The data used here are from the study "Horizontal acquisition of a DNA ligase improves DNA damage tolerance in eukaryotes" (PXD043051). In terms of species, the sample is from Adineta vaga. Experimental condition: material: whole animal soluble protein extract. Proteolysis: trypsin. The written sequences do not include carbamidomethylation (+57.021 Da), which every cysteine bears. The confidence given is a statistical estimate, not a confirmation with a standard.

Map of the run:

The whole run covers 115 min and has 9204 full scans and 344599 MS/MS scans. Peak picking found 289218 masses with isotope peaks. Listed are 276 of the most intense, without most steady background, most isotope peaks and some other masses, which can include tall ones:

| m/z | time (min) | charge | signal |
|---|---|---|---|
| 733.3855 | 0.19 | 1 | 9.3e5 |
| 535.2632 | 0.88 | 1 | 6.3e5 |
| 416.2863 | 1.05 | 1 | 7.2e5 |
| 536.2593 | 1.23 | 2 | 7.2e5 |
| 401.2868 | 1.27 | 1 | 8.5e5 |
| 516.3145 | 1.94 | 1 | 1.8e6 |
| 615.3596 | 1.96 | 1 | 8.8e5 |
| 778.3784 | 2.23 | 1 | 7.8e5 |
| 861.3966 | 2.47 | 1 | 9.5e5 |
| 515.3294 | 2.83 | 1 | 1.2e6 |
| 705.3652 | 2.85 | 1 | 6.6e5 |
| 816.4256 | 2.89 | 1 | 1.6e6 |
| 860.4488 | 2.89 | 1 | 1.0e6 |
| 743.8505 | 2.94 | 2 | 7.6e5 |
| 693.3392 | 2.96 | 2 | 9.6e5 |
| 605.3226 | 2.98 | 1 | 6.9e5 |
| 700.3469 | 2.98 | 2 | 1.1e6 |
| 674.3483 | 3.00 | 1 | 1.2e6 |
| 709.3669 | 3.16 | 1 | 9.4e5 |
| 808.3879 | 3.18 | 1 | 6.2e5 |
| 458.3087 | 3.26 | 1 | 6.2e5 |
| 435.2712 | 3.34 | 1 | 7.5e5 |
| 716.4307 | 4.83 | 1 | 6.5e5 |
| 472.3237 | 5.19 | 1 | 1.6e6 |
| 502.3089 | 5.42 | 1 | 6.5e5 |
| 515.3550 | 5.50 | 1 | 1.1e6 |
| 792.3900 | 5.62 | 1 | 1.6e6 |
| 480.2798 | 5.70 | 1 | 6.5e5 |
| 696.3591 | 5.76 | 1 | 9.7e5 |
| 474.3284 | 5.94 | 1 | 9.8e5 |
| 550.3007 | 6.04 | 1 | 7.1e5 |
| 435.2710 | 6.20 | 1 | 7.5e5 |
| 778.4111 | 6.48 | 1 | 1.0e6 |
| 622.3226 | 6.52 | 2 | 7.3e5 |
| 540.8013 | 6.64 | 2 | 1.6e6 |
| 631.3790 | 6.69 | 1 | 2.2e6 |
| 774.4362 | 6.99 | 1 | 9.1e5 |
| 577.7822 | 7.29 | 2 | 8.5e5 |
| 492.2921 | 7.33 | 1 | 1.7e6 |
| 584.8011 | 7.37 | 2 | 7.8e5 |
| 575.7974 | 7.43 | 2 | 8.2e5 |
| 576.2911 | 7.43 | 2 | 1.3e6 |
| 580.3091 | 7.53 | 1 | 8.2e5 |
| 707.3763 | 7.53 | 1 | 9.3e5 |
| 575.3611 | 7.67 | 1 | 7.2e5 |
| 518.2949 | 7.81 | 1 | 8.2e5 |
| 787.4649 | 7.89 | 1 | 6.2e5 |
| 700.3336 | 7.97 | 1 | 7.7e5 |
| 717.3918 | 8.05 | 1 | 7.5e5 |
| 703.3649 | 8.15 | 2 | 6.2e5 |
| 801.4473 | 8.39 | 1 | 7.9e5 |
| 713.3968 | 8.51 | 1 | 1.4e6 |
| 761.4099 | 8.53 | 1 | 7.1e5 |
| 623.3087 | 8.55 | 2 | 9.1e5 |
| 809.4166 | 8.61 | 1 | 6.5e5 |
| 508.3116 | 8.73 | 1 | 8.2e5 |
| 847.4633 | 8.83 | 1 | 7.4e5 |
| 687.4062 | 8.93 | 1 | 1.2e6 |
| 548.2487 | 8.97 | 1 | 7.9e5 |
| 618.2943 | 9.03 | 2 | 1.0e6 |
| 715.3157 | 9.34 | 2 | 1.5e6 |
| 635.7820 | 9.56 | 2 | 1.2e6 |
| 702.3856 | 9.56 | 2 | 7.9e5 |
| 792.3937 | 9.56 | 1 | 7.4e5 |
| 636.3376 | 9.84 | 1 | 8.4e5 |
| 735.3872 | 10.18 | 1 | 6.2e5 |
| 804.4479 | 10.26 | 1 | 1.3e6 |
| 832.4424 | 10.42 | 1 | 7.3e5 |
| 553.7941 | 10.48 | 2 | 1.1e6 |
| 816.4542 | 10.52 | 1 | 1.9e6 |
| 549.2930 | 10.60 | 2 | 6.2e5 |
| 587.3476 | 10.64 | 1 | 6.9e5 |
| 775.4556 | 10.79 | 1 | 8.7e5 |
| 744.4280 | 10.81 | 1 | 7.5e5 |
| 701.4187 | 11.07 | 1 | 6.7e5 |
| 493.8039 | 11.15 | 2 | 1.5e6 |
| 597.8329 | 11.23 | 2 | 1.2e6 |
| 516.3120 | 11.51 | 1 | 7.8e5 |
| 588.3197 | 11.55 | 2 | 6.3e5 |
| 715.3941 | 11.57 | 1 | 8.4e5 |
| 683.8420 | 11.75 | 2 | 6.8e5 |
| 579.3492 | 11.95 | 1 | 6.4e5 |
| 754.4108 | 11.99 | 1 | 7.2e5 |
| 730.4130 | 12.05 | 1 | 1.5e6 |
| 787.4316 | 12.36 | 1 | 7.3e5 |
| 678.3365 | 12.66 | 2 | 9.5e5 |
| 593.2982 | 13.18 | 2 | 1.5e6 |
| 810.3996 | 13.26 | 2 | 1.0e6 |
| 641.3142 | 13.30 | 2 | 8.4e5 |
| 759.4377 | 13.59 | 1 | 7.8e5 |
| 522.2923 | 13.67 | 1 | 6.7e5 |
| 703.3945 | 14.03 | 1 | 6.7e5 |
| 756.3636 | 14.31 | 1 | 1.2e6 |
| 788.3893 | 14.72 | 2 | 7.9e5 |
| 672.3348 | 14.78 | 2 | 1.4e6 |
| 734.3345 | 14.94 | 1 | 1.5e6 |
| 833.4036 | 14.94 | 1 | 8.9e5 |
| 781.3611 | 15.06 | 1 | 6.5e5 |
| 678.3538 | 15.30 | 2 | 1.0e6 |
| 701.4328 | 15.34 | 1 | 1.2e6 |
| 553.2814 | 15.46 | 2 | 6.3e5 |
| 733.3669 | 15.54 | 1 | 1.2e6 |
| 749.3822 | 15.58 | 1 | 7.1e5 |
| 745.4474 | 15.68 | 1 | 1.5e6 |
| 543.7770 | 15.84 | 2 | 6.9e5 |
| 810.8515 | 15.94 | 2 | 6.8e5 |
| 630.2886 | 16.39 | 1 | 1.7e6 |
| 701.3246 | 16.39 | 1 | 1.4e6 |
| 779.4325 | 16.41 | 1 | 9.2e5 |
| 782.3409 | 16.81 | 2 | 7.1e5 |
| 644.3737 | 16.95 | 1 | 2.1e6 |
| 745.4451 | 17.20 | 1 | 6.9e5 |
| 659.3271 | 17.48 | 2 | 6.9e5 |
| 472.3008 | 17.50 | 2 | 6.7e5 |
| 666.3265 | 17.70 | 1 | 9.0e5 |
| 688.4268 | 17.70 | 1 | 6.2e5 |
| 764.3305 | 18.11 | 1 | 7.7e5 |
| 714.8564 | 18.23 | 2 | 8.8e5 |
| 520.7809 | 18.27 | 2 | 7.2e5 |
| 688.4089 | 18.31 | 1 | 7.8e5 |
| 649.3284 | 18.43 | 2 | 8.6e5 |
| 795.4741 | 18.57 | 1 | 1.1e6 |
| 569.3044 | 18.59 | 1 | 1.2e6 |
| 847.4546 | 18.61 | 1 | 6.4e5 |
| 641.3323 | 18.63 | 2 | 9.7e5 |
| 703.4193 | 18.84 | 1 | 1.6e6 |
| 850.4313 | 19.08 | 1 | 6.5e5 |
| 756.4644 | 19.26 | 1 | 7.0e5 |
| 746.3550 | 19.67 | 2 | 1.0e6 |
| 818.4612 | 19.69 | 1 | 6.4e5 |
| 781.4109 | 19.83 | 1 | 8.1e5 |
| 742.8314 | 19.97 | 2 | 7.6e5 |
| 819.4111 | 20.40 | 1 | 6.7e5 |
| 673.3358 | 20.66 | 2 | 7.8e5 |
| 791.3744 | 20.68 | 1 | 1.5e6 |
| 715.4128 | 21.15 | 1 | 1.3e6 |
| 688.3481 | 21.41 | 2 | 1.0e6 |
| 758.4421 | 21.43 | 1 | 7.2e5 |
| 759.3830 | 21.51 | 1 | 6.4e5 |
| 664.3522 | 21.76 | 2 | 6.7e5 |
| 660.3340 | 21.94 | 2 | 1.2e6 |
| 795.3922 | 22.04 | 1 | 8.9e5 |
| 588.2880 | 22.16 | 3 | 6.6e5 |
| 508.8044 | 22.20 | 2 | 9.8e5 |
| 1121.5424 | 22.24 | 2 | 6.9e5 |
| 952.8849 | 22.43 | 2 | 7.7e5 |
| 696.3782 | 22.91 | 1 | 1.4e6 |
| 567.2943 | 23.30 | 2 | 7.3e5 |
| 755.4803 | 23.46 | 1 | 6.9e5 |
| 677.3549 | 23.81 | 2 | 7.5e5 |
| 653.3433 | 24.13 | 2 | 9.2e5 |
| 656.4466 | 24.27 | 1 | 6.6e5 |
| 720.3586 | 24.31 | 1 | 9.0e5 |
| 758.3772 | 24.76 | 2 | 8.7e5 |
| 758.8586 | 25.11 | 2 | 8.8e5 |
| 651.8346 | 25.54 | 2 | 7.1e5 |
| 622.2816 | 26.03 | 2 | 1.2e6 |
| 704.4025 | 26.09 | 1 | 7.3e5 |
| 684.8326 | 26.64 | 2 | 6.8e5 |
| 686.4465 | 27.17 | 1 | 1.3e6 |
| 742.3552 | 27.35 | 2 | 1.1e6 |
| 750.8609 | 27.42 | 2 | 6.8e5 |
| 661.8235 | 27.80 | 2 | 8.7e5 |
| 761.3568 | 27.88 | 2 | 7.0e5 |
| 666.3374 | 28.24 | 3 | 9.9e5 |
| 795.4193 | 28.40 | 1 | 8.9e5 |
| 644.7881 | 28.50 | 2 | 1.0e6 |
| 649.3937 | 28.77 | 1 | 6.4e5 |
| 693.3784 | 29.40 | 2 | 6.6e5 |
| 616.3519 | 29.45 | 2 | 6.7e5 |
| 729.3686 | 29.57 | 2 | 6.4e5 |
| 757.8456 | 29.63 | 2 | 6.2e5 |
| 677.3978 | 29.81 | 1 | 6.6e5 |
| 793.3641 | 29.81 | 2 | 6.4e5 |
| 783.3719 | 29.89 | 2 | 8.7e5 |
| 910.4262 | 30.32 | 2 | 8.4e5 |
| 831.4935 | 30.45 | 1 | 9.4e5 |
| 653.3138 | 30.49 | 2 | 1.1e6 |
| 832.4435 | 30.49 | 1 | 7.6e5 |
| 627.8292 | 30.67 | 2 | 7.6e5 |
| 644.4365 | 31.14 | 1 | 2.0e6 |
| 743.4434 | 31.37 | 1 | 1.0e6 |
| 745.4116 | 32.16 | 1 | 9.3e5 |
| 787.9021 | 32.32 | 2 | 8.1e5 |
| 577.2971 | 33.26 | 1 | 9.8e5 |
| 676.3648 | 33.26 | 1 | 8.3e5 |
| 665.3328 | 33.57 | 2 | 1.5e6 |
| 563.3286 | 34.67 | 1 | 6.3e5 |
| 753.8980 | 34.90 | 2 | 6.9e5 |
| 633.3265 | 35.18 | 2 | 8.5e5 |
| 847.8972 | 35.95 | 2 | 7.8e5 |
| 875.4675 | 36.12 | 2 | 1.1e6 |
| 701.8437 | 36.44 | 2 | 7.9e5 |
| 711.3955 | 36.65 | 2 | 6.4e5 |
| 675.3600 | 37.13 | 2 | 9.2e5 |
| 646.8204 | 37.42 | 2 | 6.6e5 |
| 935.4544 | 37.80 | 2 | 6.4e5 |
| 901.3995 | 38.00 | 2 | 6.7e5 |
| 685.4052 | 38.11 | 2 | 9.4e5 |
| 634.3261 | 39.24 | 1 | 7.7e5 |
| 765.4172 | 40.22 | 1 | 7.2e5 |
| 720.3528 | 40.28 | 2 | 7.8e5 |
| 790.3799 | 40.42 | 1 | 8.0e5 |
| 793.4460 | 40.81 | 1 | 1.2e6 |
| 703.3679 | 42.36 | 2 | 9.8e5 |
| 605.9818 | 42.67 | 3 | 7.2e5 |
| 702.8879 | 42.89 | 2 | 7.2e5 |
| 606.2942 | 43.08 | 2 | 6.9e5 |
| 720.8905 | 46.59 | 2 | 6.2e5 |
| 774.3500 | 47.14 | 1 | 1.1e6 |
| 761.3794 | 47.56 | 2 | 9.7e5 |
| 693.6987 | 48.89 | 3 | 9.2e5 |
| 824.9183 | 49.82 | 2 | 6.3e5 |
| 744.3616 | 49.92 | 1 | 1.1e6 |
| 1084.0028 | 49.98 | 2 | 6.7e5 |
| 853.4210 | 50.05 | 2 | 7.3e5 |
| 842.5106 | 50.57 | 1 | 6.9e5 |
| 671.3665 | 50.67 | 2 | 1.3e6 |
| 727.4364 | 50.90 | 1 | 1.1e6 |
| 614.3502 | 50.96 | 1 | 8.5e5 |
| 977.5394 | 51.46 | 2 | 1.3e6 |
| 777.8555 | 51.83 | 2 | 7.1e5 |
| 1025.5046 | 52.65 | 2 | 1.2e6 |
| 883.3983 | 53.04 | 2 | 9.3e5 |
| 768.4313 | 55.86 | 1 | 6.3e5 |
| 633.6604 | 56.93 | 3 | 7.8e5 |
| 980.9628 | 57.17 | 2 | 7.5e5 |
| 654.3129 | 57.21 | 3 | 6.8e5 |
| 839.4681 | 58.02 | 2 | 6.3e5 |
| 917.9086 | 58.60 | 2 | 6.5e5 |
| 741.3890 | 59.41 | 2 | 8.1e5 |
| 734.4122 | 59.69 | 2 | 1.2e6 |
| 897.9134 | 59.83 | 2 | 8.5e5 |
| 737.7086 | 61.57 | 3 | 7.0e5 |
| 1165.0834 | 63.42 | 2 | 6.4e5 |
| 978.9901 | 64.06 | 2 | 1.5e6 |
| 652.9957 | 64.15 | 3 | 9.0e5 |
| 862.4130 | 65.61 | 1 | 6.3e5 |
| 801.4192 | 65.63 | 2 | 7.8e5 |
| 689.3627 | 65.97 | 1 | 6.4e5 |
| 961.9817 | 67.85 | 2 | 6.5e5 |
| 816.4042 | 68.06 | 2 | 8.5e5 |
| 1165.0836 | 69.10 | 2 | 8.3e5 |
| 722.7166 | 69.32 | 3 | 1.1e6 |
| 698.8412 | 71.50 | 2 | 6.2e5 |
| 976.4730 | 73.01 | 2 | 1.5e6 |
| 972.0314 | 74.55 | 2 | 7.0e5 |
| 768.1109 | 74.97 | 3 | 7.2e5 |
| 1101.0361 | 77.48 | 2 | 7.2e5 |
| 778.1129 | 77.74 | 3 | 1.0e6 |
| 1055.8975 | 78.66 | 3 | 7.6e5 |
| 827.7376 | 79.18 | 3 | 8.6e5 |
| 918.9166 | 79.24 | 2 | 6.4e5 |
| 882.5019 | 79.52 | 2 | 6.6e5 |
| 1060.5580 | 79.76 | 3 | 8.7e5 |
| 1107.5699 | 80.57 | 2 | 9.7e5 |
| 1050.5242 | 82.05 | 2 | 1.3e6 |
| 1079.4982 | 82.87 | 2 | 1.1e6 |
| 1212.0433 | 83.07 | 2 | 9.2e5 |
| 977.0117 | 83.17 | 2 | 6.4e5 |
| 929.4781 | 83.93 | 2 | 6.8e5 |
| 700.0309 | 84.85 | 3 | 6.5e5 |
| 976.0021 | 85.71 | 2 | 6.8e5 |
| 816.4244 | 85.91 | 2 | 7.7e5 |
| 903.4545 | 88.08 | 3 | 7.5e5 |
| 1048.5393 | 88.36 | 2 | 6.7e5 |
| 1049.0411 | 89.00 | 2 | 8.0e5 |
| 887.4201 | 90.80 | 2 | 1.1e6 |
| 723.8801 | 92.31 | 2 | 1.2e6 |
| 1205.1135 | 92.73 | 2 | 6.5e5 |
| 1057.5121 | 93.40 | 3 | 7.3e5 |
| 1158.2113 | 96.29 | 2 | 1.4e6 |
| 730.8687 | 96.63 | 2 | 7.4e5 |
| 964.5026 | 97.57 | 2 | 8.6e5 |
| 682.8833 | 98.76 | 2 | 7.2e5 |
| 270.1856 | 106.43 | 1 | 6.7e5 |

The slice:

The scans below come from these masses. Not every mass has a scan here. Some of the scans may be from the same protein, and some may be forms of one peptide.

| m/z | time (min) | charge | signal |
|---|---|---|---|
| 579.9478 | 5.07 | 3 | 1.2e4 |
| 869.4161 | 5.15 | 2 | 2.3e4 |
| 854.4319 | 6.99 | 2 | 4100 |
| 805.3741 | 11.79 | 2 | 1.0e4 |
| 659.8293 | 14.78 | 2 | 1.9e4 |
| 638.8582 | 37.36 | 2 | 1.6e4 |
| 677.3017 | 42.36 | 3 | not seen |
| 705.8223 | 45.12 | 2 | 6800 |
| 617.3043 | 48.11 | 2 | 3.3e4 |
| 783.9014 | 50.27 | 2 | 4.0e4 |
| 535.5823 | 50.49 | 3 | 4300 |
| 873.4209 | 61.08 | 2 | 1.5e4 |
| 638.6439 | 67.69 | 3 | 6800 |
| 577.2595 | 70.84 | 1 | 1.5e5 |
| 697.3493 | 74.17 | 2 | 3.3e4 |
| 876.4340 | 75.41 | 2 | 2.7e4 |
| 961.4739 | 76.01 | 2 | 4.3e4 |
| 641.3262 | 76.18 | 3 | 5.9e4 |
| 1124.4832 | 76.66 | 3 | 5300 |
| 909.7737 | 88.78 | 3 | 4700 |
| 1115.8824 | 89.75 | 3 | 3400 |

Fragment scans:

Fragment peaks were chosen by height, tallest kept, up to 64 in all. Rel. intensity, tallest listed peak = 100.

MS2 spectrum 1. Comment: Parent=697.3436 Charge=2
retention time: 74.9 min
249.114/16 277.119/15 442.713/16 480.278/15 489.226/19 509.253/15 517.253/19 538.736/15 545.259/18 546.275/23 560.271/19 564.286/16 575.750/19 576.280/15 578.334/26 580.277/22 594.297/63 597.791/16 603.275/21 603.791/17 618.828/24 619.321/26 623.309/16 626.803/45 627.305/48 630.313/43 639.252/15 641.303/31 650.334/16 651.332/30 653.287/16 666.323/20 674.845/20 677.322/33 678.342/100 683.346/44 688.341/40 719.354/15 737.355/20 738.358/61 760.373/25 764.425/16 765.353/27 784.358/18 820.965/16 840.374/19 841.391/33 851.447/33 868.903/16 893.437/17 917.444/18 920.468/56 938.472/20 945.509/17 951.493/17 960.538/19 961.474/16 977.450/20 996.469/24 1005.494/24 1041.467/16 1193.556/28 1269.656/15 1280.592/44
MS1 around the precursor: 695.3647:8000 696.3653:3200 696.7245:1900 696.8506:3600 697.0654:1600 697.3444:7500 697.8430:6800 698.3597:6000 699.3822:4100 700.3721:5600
Identified fragments: no assignments
Possible identities: unidentified

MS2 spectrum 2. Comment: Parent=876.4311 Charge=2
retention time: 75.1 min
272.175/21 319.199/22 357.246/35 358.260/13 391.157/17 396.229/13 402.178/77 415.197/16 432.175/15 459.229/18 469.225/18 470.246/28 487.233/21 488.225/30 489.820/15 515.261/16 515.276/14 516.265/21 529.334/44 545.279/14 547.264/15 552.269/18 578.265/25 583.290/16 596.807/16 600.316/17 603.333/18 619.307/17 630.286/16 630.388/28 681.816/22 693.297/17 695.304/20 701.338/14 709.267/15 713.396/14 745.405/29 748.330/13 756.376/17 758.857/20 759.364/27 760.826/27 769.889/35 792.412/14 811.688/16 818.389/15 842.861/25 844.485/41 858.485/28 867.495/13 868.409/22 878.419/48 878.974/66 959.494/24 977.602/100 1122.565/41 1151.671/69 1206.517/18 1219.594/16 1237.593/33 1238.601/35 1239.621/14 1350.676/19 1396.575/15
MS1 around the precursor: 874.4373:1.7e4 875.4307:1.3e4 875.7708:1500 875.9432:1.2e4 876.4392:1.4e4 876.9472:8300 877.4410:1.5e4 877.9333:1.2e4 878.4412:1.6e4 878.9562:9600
Identified fragments:
* 319.199 = y3 +TAK
* 529.334 = y5 +PL
* 630.388 = y6 +T
* 745.405 = y7 +D
* 844.485 = y8 +V
* 959.494 = y9 +D
* 1122.565 = y10 +Y
* 1237.593 = y11 +D
* 619.307 = y11++
* 1350.676 = y12 +L
* 402.178 = b3 +TNW
* 515.261 = b4 +L
* 630.286 = b5 +D
* 1219.594 = y11-H2O
* 1206.517 = b10-NH3
* 415.197 = WLD internal
* 1238.601 = y11 isotope
Possible identities:
- TNWLDYDVDTPLTAK 70%
- TNWIDYDVDTPLTAK 30%
These differ only by I and L, which have the same mass.

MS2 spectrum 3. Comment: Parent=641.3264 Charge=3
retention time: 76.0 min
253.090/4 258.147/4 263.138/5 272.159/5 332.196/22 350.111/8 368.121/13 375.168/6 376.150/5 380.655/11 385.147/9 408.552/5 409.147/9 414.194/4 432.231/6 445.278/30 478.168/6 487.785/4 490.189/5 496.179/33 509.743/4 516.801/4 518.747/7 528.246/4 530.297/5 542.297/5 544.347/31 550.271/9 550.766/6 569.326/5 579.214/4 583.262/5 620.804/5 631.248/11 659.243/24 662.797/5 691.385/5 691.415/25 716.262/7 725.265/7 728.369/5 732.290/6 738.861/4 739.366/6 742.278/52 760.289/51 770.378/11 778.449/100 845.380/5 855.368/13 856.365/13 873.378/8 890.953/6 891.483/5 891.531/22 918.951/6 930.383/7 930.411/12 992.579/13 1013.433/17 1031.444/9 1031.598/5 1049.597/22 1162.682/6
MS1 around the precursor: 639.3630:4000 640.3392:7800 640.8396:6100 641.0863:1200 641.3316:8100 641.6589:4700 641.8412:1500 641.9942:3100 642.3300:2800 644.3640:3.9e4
Identified fragments:
* 332.196 = y3 +GQK
* 445.278 = y4 +I
* 544.347 = y5 +V
* 691.415 = y6 +F
* 778.449 = y7 +S
* 891.531 = y8 +L
* 992.579 = y9 +T
* 1049.597 = y10 +G
* 1162.682 = y11 +L
* 253.090 = b2 +DH
* 368.121 = b3 +D
* 496.179 = b4 +Q
* 659.243 = b5 +Y
* 760.289 = b6 +T
* 380.655 = b6++
* 873.378 = b7 +L
* 1031.444 = b9 +GT
* 258.147 = y2-NH3
* 487.785 = y9-H2O++
* 1031.598 = y10-H2O
* 350.111 = b3-H2O
* 478.168 = b4-H2O
* 742.278 = b6-H2O
* 855.368 = b7-H2O
* 1013.433 = b9-H2O
* 631.248 = a5
* 845.380 = a7
* 272.159 = TLG internal
* 856.365 = b7-H2O isotope
Possible identities:
- DHDQYTLGTLSFVIGQK 99%

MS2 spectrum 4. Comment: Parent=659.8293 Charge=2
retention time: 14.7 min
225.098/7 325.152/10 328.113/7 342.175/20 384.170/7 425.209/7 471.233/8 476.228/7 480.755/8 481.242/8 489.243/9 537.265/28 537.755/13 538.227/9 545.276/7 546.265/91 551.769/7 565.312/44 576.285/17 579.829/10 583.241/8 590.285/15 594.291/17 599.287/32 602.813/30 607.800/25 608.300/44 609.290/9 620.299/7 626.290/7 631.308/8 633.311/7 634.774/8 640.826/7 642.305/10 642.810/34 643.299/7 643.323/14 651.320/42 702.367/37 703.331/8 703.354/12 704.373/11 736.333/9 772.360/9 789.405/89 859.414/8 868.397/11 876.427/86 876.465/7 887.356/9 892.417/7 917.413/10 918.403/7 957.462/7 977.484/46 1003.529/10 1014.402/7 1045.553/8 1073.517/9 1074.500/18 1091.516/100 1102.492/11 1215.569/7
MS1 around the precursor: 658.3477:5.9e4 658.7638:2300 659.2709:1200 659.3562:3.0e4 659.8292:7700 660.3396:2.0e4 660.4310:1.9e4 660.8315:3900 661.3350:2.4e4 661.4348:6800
Identified fragments:
* 565.312 = y4
* 702.367 = y5 +H
* 789.405 = y6 +S
* 876.427 = y7 +S
* 977.484 = y8 +T
* 489.243 = y8++
* 1091.516 = y9 +N
* 546.265 = y9++
* 602.813 = y10++ +L
* 342.175 = b3 +NLN
* 868.397 = b8
* 772.360 = y6-NH3
* 859.414 = y7-NH3
* 1073.517 = y9-H2O
* 1074.500 = y9-NH3
* 537.265 = y9-H2O++
* 537.755 = y9-NH3++
* 594.291 = y10-NH3++
* 325.152 = b3-NH3
* 425.209 = b4-H2O
* 599.287 = b6-H2O
* 736.333 = b7-H2O
* 651.320 = precursor-NH3++
* 225.098 = SH internal
Possible identities:
- NLNTSSHNYLR 99%

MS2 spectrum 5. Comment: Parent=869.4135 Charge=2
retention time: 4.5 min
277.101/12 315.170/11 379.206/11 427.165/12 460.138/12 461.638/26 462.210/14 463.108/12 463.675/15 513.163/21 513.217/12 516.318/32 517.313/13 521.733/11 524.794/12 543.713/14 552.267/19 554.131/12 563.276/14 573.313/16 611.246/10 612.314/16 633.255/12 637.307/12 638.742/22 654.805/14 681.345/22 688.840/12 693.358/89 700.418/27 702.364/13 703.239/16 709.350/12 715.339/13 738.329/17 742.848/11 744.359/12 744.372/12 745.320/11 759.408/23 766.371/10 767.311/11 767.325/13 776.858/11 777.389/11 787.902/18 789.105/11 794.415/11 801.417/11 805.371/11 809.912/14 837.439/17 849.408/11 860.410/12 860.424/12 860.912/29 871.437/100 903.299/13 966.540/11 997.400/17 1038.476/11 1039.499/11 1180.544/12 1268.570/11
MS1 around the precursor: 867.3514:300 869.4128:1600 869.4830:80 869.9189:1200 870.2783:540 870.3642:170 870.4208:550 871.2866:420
Identified fragments:
* 552.267 = y6
* 738.329 = y8 +GE
* 1038.476 = y11 +TAQ
* 1180.544 = y13 +AA
* 776.858 = y17++
* 805.371 = y18++ +G
* 315.170 = b3 +KGE
* 801.417 = b9
* 637.307 = b14++
* 1039.499 = b12-H2O
* 715.339 = b16-H2O++
* 860.410 = precursor-H2O++
* 860.912 = precursor-NH3++
Possible identities:
- KGEGVSAATAQGESSSGSK 99%

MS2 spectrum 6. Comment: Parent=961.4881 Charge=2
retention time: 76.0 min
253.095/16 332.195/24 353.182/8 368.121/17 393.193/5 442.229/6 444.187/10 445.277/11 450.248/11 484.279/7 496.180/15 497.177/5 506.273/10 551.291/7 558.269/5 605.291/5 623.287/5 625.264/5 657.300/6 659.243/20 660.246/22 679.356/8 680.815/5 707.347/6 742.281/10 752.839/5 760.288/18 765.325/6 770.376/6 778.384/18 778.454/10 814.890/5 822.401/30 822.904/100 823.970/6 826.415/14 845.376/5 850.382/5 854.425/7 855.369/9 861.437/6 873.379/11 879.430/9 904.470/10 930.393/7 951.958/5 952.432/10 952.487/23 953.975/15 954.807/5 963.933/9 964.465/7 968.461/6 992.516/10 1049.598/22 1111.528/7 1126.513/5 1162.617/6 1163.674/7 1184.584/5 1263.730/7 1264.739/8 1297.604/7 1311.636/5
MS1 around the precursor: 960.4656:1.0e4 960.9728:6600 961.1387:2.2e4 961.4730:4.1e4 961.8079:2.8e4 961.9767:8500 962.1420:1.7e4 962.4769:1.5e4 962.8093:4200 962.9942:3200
The same neutral mass as scan 3, at another charge and at about the same time. Shared peaks include that scan's b4, b5, b6, b7, y3, y4, y7 and y10.
Identified fragments:
* 332.195 = y3 +GQK
* 445.277 = y4 +I
* 778.454 = y7 +SFV
* 1049.598 = y10 +GTL
* 1263.730 = y12 +TL
* 253.095 = b2 +DH
* 368.121 = b3 +D
* 496.180 = b4 +Q
* 659.243 = b5 +Y
* 760.288 = b6 +T
* 873.379 = b7 +L
* 930.393 = b8 +G
* 742.281 = b6-H2O
* 855.369 = b7-H2O
* 1126.513 = b10-H2O
* 680.815 = b12-H2O++
* 879.430 = b16-H2O++
* 845.376 = a7
* 952.487 = precursor-H2O++
* 1264.739 = y12 isotope
Possible identities:
- DHDQYTLGTLSFVIGQK 99%

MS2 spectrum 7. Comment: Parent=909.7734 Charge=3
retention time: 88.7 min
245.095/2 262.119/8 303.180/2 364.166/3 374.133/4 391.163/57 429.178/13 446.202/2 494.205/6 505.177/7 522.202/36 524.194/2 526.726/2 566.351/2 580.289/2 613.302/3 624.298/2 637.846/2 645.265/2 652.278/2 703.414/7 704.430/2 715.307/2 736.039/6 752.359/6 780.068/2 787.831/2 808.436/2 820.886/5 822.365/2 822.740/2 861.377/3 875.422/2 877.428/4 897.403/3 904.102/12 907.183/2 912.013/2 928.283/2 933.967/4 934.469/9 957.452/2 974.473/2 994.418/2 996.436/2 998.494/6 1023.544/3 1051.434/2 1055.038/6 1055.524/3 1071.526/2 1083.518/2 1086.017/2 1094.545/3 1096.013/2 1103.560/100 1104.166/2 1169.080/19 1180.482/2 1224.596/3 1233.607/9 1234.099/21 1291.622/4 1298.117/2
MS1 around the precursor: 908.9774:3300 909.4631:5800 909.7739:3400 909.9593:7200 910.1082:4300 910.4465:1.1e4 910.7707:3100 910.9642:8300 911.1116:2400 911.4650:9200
Identified fragments: no assignments
Possible identities: no peptide assigned

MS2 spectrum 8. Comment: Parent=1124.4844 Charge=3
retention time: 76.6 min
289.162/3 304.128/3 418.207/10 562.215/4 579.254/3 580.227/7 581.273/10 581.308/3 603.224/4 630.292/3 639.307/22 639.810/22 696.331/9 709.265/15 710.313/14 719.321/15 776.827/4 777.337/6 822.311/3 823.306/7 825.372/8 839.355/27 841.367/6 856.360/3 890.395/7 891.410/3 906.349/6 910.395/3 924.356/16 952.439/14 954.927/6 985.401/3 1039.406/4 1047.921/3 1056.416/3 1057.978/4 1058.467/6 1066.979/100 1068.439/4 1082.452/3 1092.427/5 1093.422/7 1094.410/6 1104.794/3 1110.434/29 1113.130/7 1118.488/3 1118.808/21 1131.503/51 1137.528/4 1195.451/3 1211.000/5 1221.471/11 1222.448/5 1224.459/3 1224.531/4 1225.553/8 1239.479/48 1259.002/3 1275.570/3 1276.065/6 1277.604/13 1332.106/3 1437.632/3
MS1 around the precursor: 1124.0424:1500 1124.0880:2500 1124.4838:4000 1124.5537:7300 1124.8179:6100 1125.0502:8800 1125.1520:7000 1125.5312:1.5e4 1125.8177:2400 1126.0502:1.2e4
Identified fragments:
* 289.162 = y2 +NR
* 418.207 = y3 +E
* 581.273 = y4 +Y
* 710.313 = y5 +E
* 839.355 = y6 +E
* 952.439 = y7 +I
* 1277.604 = y10 +PDL
* 639.307 = y10++
* 1437.632 = y11 +C
* 719.321 = y11++
* 776.827 = y12++ +D
* 890.395 = y14++ +NL
* 1066.979 = y17++ +PQQ
* 1131.503 = y18++ +E
* 1224.531 = y19++ +W
* 1332.106 = y21++ +NT
* 580.227 = b5
* 709.265 = b6 +E
* 823.306 = b7 +N
* 924.356 = b8 +T
* 1110.434 = b9 +W
* 1239.479 = b10 +E
* 630.292 = y10-H2O++
* 1057.978 = y17-H2O++
* 1058.467 = y17-NH3++
* 304.128 = b3-H2O
* 562.215 = b5-H2O
* 906.349 = b8-H2O
* 1092.427 = b9-H2O
* 1093.422 = b9-NH3
* 1221.471 = b10-H2O
* 1222.448 = b10-NH3
* 1118.488 = precursor-H2O+++
* 1118.808 = precursor-NH3+++
* 581.308 = PQQNL internal
* 696.331 = PQQNLD internal
* 639.810 = y10++ isotope
Possible identities:
- GYTEEENTWEPQQNLDCPDLIEEYENR 99%

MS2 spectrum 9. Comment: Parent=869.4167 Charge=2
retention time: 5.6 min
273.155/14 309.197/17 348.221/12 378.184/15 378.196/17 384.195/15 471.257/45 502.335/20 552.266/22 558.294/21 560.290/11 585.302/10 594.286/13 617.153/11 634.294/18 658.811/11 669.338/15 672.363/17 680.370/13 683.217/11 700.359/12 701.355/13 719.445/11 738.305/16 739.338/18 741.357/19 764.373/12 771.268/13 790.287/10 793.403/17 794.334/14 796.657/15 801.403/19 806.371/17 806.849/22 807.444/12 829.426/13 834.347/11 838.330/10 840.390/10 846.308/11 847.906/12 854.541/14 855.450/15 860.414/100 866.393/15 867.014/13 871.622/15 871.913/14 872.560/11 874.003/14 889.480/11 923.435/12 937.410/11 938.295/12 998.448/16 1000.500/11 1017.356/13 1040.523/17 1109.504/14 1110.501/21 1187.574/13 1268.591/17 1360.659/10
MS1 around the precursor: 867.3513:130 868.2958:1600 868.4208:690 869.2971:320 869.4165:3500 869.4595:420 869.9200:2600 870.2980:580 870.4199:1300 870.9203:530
Identified fragments:
* 378.196 = y4
* 552.266 = y6 +SS
* 866.393 = y9 +QGE
* 937.410 = y10 +A
* 1109.504 = y12 +AT
* 634.294 = y14++ +SA
* 471.257 = b5
* 558.294 = b6 +S
* 700.359 = b8 +AA
* 801.403 = b9 +T
* 1000.500 = b11 +AQ
* 1360.659 = b15
* 273.155 = y3-H2O
* 672.363 = a8
* 860.414 = precursor-H2O++
Possible identities:
- KGEGVSAATAQGESSSGSK 99%

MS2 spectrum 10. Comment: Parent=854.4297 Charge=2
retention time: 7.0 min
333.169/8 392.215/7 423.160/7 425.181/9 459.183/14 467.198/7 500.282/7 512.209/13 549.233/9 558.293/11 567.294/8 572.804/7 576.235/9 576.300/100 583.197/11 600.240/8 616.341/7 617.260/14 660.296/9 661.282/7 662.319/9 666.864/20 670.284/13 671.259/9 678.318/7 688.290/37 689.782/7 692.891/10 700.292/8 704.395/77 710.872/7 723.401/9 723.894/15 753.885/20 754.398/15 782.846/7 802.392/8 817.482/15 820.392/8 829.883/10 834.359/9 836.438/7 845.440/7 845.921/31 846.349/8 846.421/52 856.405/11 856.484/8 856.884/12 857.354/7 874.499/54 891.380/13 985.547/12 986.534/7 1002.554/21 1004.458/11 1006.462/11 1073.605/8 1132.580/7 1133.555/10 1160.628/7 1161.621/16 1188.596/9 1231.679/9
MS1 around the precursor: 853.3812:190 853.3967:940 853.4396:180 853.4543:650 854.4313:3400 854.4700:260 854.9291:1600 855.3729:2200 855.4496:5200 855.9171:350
Identified fragments:
* 392.215 = y4
* 576.300 = y6 +PS
* 704.395 = y7 +K
* 817.482 = y8 +I
* 874.499 = y9 +G
* 1002.554 = y10 +Q
* 1073.605 = y11 +A
* 1160.628 = y12 +S
* 1231.679 = y13 +A
* 616.341 = y13++
* 666.864 = y14++ +T
* 753.885 = y16++ +SS
* 834.359 = b9
* 891.380 = b10 +G
* 1004.458 = b11 +I
* 1132.580 = b12 +K
* 558.293 = y6-H2O
* 856.484 = y9-H2O
* 985.547 = y10-NH3
* 802.392 = y17-NH3++
* 459.183 = b5-H2O
* 617.260 = b7-H2O
* 688.290 = b8-H2O
* 845.440 = precursor-H2O++
* 845.921 = precursor-NH3++
* 846.421 = precursor-NH3++ isotope
Possible identities:
- SNSSTASAQGIKPSASSK 99%

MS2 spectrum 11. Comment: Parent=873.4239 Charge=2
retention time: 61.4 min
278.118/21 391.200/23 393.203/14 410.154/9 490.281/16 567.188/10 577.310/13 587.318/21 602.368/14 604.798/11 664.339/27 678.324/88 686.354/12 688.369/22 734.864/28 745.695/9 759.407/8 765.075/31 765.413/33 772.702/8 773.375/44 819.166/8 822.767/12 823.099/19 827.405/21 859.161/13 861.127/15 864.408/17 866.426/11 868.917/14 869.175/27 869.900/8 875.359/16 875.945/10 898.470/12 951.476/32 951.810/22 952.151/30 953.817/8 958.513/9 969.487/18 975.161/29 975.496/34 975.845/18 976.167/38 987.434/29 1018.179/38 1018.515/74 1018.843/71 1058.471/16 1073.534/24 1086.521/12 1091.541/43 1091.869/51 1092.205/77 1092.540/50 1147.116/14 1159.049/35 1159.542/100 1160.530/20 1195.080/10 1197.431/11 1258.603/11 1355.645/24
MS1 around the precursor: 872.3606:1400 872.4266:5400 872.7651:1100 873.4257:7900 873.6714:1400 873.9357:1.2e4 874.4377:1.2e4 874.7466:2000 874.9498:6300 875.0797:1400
Identified fragments:
* 490.281 = y4
* 577.310 = y5 +S
* 664.339 = y6 +S
* 827.405 = y7 +Y
* 987.434 = y8 +C
* 1058.471 = y9 +A
* 1159.542 = y10 +T
* 1258.603 = y11 +V
* 1355.645 = y12 +P
* 678.324 = y12++
* 734.864 = y13++ +L
* 278.118 = b2 +YN
* 391.200 = b3 +L
* 587.318 = b5 +PV
* 688.369 = b6 +T
* 759.407 = b7 +A
* 864.408 = precursor-H2O++
Possible identities:
- YNLPVTACYSSPAFR 99%

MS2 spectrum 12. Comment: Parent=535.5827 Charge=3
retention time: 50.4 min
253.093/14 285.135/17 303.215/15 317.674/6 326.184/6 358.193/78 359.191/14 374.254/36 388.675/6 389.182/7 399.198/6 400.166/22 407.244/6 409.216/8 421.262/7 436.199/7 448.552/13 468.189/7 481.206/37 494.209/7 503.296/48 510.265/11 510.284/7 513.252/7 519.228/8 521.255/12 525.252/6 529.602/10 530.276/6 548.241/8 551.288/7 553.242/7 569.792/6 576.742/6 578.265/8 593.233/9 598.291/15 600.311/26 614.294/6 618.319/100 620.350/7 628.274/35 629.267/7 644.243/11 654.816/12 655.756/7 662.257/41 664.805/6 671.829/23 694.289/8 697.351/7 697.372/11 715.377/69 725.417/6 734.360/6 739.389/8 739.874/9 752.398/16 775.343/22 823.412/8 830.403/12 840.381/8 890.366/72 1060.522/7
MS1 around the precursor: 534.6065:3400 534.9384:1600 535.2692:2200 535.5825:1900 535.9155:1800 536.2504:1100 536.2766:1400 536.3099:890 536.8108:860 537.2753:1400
Identified fragments:
* 303.215 = y2 +KR
* 374.254 = y3 +A
* 503.296 = y4 +E
* 618.319 = y5 +D
* 715.377 = y6 +P
* 358.193 = y6++
* 830.403 = y7 +D
* 598.291 = y10++ +HDL
* 399.198 = y10+++
* 671.829 = y11++ +F
* 662.257 = b5
* 775.343 = b6 +L
* 890.366 = b7 +D
* 494.209 = b8++ +P
* 600.311 = y5-H2O
* 697.372 = y6-H2O
* 521.255 = y9-NH3++
* 644.243 = b5-H2O
* 253.093 = HD internal
* 285.135 = FH internal
* 400.166 = FHD internal
* 481.206 = HDLD internal
Possible identities:
- DFFHDLDPDEAKR 99%

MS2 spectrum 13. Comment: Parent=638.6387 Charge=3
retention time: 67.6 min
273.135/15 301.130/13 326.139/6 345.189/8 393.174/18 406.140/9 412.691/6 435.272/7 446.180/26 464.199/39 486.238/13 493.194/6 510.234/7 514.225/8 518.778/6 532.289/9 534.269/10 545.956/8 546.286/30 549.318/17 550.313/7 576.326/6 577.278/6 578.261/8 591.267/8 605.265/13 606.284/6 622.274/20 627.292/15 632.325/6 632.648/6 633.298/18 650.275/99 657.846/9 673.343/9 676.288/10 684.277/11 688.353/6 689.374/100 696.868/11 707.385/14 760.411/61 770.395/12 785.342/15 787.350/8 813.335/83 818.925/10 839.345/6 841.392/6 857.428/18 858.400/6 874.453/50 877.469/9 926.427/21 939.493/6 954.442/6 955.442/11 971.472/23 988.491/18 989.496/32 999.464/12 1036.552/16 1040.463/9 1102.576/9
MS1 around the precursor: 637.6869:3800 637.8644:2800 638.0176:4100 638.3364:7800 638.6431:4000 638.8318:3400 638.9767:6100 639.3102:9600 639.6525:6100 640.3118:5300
Identified fragments: no assignments
Possible identities: no reliable match

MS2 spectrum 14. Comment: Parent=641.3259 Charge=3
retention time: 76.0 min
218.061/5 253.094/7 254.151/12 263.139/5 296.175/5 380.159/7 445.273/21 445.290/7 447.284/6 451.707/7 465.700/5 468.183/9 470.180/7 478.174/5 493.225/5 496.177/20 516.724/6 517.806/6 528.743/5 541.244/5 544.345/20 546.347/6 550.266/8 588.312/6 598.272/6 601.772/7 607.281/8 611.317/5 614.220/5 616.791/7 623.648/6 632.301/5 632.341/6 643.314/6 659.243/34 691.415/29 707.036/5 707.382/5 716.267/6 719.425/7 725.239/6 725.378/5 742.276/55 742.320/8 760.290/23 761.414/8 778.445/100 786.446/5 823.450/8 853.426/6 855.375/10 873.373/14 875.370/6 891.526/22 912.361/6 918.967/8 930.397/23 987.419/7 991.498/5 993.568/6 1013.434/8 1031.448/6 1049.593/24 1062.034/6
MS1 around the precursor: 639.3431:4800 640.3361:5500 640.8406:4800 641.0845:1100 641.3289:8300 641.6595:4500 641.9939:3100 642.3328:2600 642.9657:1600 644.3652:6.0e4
Same precursor as scan 3 and at about the same time. The peaks in common include that scan's b7, b9, y4, y5, y6, y7, y8 and y10.
Identified fragments:
* 445.273 = y4
* 544.345 = y5 +V
* 691.415 = y6 +F
* 778.445 = y7 +S
* 891.526 = y8 +L
* 1049.593 = y10 +GT
* 253.094 = b2 +DH
* 496.177 = b4 +DQ
* 659.243 = b5 +Y
* 760.290 = b6 +T
* 873.373 = b7 +L
* 930.397 = b8 +G
* 465.700 = b8++
* 1031.448 = b9 +T
* 761.414 = y7-NH3
* 478.174 = b4-H2O
* 742.276 = b6-H2O
* 855.375 = b7-H2O
* 1013.434 = b9-H2O
* 607.281 = b11-H2O++
* 468.183 = a4
Possible identities:
- DHDQYTLGTLSFVIGQK 99%

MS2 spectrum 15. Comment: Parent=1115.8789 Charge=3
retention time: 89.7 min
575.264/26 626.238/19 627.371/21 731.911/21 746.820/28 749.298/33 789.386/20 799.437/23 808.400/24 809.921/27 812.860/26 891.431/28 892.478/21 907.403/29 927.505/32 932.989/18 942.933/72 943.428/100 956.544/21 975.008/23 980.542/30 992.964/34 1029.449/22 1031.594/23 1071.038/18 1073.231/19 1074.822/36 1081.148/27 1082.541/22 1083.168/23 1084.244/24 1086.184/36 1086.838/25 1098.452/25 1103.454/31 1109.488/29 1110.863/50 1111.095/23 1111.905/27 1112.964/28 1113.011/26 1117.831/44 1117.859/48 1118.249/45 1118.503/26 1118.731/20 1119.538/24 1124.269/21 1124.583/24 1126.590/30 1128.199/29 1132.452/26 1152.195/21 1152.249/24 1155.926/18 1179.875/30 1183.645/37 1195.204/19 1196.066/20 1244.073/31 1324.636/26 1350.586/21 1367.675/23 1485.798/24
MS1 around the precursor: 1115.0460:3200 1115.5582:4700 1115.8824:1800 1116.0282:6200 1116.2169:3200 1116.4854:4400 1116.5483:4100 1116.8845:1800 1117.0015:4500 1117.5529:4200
Identified fragments: no assignments
Possible identities: unknown

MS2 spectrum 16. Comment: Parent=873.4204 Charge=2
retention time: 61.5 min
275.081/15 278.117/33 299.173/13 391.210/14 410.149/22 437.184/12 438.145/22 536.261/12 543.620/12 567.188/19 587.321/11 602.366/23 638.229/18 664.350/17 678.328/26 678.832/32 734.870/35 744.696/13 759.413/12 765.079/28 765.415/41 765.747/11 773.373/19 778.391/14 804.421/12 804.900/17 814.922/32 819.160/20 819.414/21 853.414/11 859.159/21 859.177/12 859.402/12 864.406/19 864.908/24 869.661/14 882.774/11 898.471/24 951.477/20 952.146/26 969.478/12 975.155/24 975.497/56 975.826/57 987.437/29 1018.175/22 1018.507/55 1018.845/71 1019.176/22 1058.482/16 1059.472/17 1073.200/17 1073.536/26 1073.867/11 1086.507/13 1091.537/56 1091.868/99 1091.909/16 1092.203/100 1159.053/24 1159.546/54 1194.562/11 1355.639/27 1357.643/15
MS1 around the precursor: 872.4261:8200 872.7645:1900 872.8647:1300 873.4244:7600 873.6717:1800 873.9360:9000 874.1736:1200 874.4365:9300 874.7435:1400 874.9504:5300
The same precursor as scan 11 and at about the same time. The peaks in common include that scan's b7, y6, y8, y9, y10, y12, y12++ and y13++.
Identified fragments:
* 664.350 = y6
* 987.437 = y8 +CY
* 1058.482 = y9 +A
* 1159.546 = y10 +T
* 1355.639 = y12 +PV
* 678.328 = y12++
* 734.870 = y13++ +L
* 278.117 = b2 +YN
* 587.321 = b5 +LPV
* 759.413 = b7 +TA
* 864.406 = precursor-H2O++
* 864.908 = precursor-NH3++
* 678.832 = y12++ isotope
Possible identities:
- YNLPVTACYSSPAFR 90%

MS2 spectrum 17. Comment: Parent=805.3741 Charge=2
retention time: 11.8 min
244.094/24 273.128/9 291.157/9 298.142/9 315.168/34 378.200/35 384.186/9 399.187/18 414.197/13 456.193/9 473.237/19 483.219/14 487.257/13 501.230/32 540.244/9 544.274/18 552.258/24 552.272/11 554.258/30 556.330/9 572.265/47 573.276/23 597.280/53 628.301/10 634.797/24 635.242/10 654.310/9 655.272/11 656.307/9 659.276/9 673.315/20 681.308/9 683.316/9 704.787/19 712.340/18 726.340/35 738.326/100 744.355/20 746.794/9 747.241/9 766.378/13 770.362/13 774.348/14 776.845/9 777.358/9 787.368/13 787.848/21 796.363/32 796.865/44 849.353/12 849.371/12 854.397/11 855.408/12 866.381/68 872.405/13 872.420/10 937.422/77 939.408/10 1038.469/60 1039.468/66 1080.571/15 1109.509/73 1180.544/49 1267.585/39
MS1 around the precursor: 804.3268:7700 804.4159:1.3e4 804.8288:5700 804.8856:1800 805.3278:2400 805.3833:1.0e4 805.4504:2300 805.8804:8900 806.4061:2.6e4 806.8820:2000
Compared with scan 5, this peptide measures about 128.08 Da lighter. Shared peaks include that scan's y6, y8, y11, y13 and y17++.
Identified fragments:
* 378.200 = y4
* 552.258 = y6 +SS
* 681.308 = y7 +E
* 738.326 = y8 +G
* 866.381 = y9 +Q
* 937.422 = y10 +A
* 1038.469 = y11 +T
* 1109.509 = y12 +A
* 1180.544 = y13 +A
* 1267.585 = y14 +S
* 712.340 = y16++ +GV
* 776.845 = y17++ +E
* 244.094 = b3 +GEG
* 501.230 = b6 +VSA
* 572.265 = b7 +A
* 673.315 = b8 +T
* 744.355 = b9 +A
* 872.405 = b10 +Q
* 849.353 = y9-NH3
* 483.219 = b6-H2O
* 554.258 = b7-H2O
* 726.340 = b9-H2O
* 854.397 = b10-H2O
* 473.237 = a6
* 544.274 = a7
* 796.363 = precursor-H2O++
* 796.865 = precursor-NH3++
* 315.168 = GVSA internal
* 1039.468 = y11 isotope
Possible identities:
- GEGVSAATAQGESSSGSK 99%

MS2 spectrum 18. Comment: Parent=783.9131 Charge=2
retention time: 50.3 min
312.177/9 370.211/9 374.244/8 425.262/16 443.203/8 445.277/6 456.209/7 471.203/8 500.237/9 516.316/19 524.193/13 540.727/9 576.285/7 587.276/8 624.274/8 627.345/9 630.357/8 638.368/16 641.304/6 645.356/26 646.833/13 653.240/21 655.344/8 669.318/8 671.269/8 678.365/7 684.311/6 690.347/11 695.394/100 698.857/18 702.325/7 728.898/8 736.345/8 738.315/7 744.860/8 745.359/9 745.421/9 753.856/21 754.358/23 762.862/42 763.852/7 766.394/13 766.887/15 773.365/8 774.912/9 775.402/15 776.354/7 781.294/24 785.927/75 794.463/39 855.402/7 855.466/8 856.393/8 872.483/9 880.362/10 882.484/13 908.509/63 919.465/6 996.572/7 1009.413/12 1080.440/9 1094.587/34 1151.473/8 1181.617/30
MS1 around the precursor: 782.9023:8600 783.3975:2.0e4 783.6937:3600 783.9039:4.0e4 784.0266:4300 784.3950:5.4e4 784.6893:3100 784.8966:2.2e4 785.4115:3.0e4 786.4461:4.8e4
Identified fragments:
* 312.177 = y2 +HR
* 425.262 = y3 +L
* 638.368 = y5 +NV
* 695.394 = y6 +G
* 794.463 = y7 +V
* 908.509 = y8 +N
* 1094.587 = y9 +W
* 1181.617 = y10 +S
* 655.344 = y11++ +Q
* 698.857 = y12++ +S
* 773.365 = b7
* 678.365 = y6-NH3
* 646.833 = y11-NH3++
* 690.347 = y12-NH3++
* 456.209 = b5-NH3
* 641.304 = b6-H2O
* 855.402 = b8-NH3
* 745.359 = a7
* 774.912 = precursor-H2O++
* 775.402 = precursor-NH3++
* 370.211 = VGNV internal
Possible identities:
- GLSQSWNVGNVLHR 99%

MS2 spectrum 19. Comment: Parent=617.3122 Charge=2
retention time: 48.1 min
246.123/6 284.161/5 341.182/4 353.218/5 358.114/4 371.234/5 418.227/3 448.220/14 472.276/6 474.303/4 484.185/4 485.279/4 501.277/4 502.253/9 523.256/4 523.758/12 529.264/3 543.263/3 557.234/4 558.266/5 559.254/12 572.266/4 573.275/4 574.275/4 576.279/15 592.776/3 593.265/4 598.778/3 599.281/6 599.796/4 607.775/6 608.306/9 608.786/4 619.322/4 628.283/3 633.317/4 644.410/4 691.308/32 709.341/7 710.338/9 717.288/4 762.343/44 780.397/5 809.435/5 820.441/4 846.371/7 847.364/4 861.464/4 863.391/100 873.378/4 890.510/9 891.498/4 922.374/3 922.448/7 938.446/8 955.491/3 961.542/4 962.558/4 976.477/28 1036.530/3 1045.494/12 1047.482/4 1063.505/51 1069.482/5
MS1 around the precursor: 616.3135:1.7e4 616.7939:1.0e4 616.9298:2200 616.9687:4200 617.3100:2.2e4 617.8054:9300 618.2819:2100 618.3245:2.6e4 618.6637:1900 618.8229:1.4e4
Identified fragments:
* 448.220 = y3 +WDK
* 576.279 = y4 +Q
* 691.308 = y5 +D
* 762.343 = y6 +A
* 863.391 = y7 +T
* 976.477 = y8 +L
* 1063.505 = y9 +S
* 371.234 = b4
* 472.276 = b5 +T
* 558.266 = y4-H2O
* 559.254 = y4-NH3
* 846.371 = y7-NH3
* 1045.494 = y9-H2O
* 523.256 = y9-H2O++
* 353.218 = b4-H2O
* 608.306 = precursor-H2O++
Possible identities:
- GISLTADQWDK 99%

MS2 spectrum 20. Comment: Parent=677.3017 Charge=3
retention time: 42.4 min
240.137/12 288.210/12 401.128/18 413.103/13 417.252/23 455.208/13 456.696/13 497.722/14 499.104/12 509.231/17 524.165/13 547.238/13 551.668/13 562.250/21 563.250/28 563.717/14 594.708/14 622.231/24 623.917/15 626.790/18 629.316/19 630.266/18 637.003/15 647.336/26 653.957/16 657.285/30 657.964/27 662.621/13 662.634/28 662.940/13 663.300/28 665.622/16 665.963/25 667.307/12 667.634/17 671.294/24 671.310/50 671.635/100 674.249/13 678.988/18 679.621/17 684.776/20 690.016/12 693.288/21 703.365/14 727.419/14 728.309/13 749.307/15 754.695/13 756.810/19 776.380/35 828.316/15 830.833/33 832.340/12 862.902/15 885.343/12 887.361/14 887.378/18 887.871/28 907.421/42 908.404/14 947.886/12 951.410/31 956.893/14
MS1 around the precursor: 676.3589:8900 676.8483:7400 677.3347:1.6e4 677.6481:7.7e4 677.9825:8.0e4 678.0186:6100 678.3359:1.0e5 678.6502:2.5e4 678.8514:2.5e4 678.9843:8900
Identified fragments: no assignments
Possible identities: no reliable match

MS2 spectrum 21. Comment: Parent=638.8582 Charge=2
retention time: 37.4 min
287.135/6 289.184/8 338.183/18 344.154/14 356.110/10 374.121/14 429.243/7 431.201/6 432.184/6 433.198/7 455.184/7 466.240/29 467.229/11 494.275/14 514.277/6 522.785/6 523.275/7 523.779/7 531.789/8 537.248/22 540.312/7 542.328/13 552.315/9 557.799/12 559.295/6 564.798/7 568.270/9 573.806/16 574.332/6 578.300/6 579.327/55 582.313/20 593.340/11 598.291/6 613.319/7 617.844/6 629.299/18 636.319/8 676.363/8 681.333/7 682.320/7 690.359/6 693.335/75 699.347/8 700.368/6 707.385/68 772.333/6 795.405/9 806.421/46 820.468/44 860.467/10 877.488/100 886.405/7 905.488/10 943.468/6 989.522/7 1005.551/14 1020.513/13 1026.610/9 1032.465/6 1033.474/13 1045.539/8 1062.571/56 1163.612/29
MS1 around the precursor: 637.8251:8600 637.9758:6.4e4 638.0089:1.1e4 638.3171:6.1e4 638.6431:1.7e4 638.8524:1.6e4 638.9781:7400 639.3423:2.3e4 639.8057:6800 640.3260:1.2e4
Identified fragments:
* 338.183 = y2 +YR
* 466.240 = y3 +Q
* 579.327 = y4 +I
* 707.385 = y5 +Q
* 820.468 = y6 +L
* 877.488 = y7 +G
* 1005.551 = y8 +Q
* 1062.571 = y9 +G
* 531.789 = y9++
* 1163.612 = y10 +T
* 582.313 = y10++
* 690.359 = y5-NH3
* 860.467 = y7-NH3
* 1045.539 = y9-NH3
* 523.275 = y9-NH3++
* 552.315 = b6-H2O
* 287.135 = TGQ internal
* 344.154 = TGQG internal
* 523.779 = y9-NH3++ isotope
Possible identities:
- ITGQGLQIQYR 99%
Likely also present: EEDVLGVCTTR (2+, m/z 639.81): b3 374.121, y4 537.248, y6 693.335, y7 806.421, y8 905.488, y9 1020.513

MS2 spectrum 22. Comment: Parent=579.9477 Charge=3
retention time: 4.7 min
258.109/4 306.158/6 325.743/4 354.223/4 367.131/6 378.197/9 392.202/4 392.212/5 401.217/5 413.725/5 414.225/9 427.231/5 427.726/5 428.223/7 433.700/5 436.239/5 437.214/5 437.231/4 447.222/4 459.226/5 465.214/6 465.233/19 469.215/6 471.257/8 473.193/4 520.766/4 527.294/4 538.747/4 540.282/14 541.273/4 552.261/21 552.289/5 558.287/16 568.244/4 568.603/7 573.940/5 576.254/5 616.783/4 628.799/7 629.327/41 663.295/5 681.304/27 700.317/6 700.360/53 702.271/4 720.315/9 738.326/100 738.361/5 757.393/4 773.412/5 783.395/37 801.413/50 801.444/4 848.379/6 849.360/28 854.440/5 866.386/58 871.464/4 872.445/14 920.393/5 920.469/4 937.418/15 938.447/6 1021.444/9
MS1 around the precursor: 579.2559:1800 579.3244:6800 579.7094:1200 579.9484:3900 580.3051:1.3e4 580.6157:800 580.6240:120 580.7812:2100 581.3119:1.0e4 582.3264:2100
The same neutral mass as scan 9, at another charge. Recurring here: that scan's b5, b6, b8, b9, y4, y6, y9 and y10.
Identified fragments:
* 378.197 = y4
* 465.233 = y5 +S
* 552.261 = y6 +S
* 681.304 = y7 +E
* 738.326 = y8 +G
* 866.386 = y9 +Q
* 433.700 = y9++
* 937.418 = y10 +A
* 469.215 = y10++
* 471.257 = b5
* 558.287 = b6 +S
* 629.327 = b7 +A
* 700.360 = b8 +A
* 801.413 = b9 +T
* 872.445 = b10 +A
* 447.222 = y5-H2O
* 663.295 = y7-H2O
* 720.315 = y8-H2O
* 848.379 = y9-H2O
* 849.360 = y9-NH3
* 920.393 = y10-NH3
* 1021.444 = y11-NH3
* 540.282 = b6-H2O
* 306.158 = b7-H2O++
* 783.395 = b9-H2O
* 392.202 = b9-H2O++
* 854.440 = b10-H2O
* 427.726 = b10-H2O++
* 628.799 = b14-NH3++
* 773.412 = a9
* 573.940 = precursor-H2O+++
Possible identities:
- KGEGVSAATAQGESSSGSK 99%

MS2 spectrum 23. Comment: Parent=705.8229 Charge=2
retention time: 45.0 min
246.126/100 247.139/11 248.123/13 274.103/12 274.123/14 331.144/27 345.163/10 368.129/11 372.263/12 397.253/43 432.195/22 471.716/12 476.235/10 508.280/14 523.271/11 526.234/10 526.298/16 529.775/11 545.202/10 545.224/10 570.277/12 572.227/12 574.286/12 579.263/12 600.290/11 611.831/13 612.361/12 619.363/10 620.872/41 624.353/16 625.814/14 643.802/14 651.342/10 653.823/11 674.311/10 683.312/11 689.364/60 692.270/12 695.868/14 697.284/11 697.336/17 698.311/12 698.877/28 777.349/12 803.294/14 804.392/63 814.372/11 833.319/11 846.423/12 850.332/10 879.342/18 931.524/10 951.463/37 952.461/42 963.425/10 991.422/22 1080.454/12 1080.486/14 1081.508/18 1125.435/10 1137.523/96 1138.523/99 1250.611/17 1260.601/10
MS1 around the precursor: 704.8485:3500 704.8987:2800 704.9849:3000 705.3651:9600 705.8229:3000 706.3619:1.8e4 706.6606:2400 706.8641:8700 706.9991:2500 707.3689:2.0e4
Identified fragments:
* 397.253 = y3 +HLK
* 526.298 = y4 +E
* 689.364 = y5 +Y
* 804.392 = y6 +D
* 951.463 = y7 +F
* 476.235 = y7++
* 1137.523 = y9 +GE
* 1250.611 = y10 +L
* 625.814 = y10++
* 274.123 = b2 +CL
* 331.144 = b3 +G
* 246.126 = a2
* 545.202 = DYEH internal
* 952.461 = y7 isotope
* 1138.523 = y9 isotope
Possible identities:
- CLGEFDYEHLK 99%

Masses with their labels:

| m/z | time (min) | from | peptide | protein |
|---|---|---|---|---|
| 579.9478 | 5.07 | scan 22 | KGEGVSAATAQGESSSGSK | H2Abd2 |
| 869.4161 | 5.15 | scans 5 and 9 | KGEGVSAATAQGESSSGSK | H2Abd2 |
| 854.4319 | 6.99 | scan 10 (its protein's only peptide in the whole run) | SNSSTASAQGIKPSASSK | PHD-type domain-containing protein (A0A815QWJ4) (rests on one peptide) |
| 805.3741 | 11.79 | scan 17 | GEGVSAATAQGESSSGSK | H2Abd2 |
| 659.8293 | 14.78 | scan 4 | NLNTSSHNYLR | Opioid growth factor receptor (OGFr) conserved domain-containing protein (A0A814BLD1) |
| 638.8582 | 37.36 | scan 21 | ITGQGLQIQYR | AP-3 complex subunit beta (A0A815CJ93) |
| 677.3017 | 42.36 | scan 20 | unknown | - |
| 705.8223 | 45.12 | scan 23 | CLGEFDYEHLK | Opioid growth factor receptor (OGFr) conserved domain-containing protein (A0A814BLD1) |
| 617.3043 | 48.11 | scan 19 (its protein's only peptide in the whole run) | GISLTADQWDK | Transcriptional coactivator p15 (PC4) C-terminal domain-containing protein (A0A818YTL3) (rests on one peptide) |
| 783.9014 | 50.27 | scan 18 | GLSQSWNVGNVLHR | Uncharacterized protein (A0A0A0UEI4) |
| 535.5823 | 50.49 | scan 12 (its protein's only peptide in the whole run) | DFFHDLDPDEAKR | Uncharacterized protein (A0A813PV44) (rests on one peptide) |
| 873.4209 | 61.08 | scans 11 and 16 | YNLPVTACYSSPAFR | Uncharacterized protein (A0A0A0UEI4) |
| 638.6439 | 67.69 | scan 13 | unknown | - |
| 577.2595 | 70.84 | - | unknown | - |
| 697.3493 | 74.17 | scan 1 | unknown | - |
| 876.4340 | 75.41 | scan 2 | TNWLDYDVDTPLTAK (I or L uncertain) | Uncharacterized protein (A0A0A0UEI4) |
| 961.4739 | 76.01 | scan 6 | DHDQYTLGTLSFVIGQK | AP-3 complex subunit beta (A0A815CJ93) |
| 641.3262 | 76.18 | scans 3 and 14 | DHDQYTLGTLSFVIGQK | AP-3 complex subunit beta (A0A815CJ93) |
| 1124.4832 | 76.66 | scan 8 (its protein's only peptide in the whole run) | GYTEEENTWEPQQNLDCPDLIEEYENR | Chromo domain-containing protein (A0A813W7G4) (rests on one peptide) |
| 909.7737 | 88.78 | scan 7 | unknown | - |
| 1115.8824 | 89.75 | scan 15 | unknown | - |

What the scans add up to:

- Scans 2, 11, 16 and 18: 3 peptides of Uncharacterized protein (A0A0A0UEI4, Adineta vaga). These scans cover residues 28-71 of its 88 residues.
- Scans 3, 6, 14 and 21: 2 peptides of AP-3 complex subunit beta (EDS130_LOCUS29738, A0A815CJ93, Adineta ricciae). These scans cover residues 617-633 and 884-894 of its 1106 residues.
- Scans 4 and 23: 2 peptides of Opioid growth factor receptor (OGFr) conserved domain-containing protein (EDS130_LOCUS2563, A0A814BLD1, Adineta ricciae). These scans cover residues 303-313 and 320-330 of its 423 residues.
- Scans 5, 9, 17 and 22: 2 peptides of Histone H2A (H2Abd2, B5LNG0, Adineta vaga). These scans cover residues 122-140 of its 162 residues.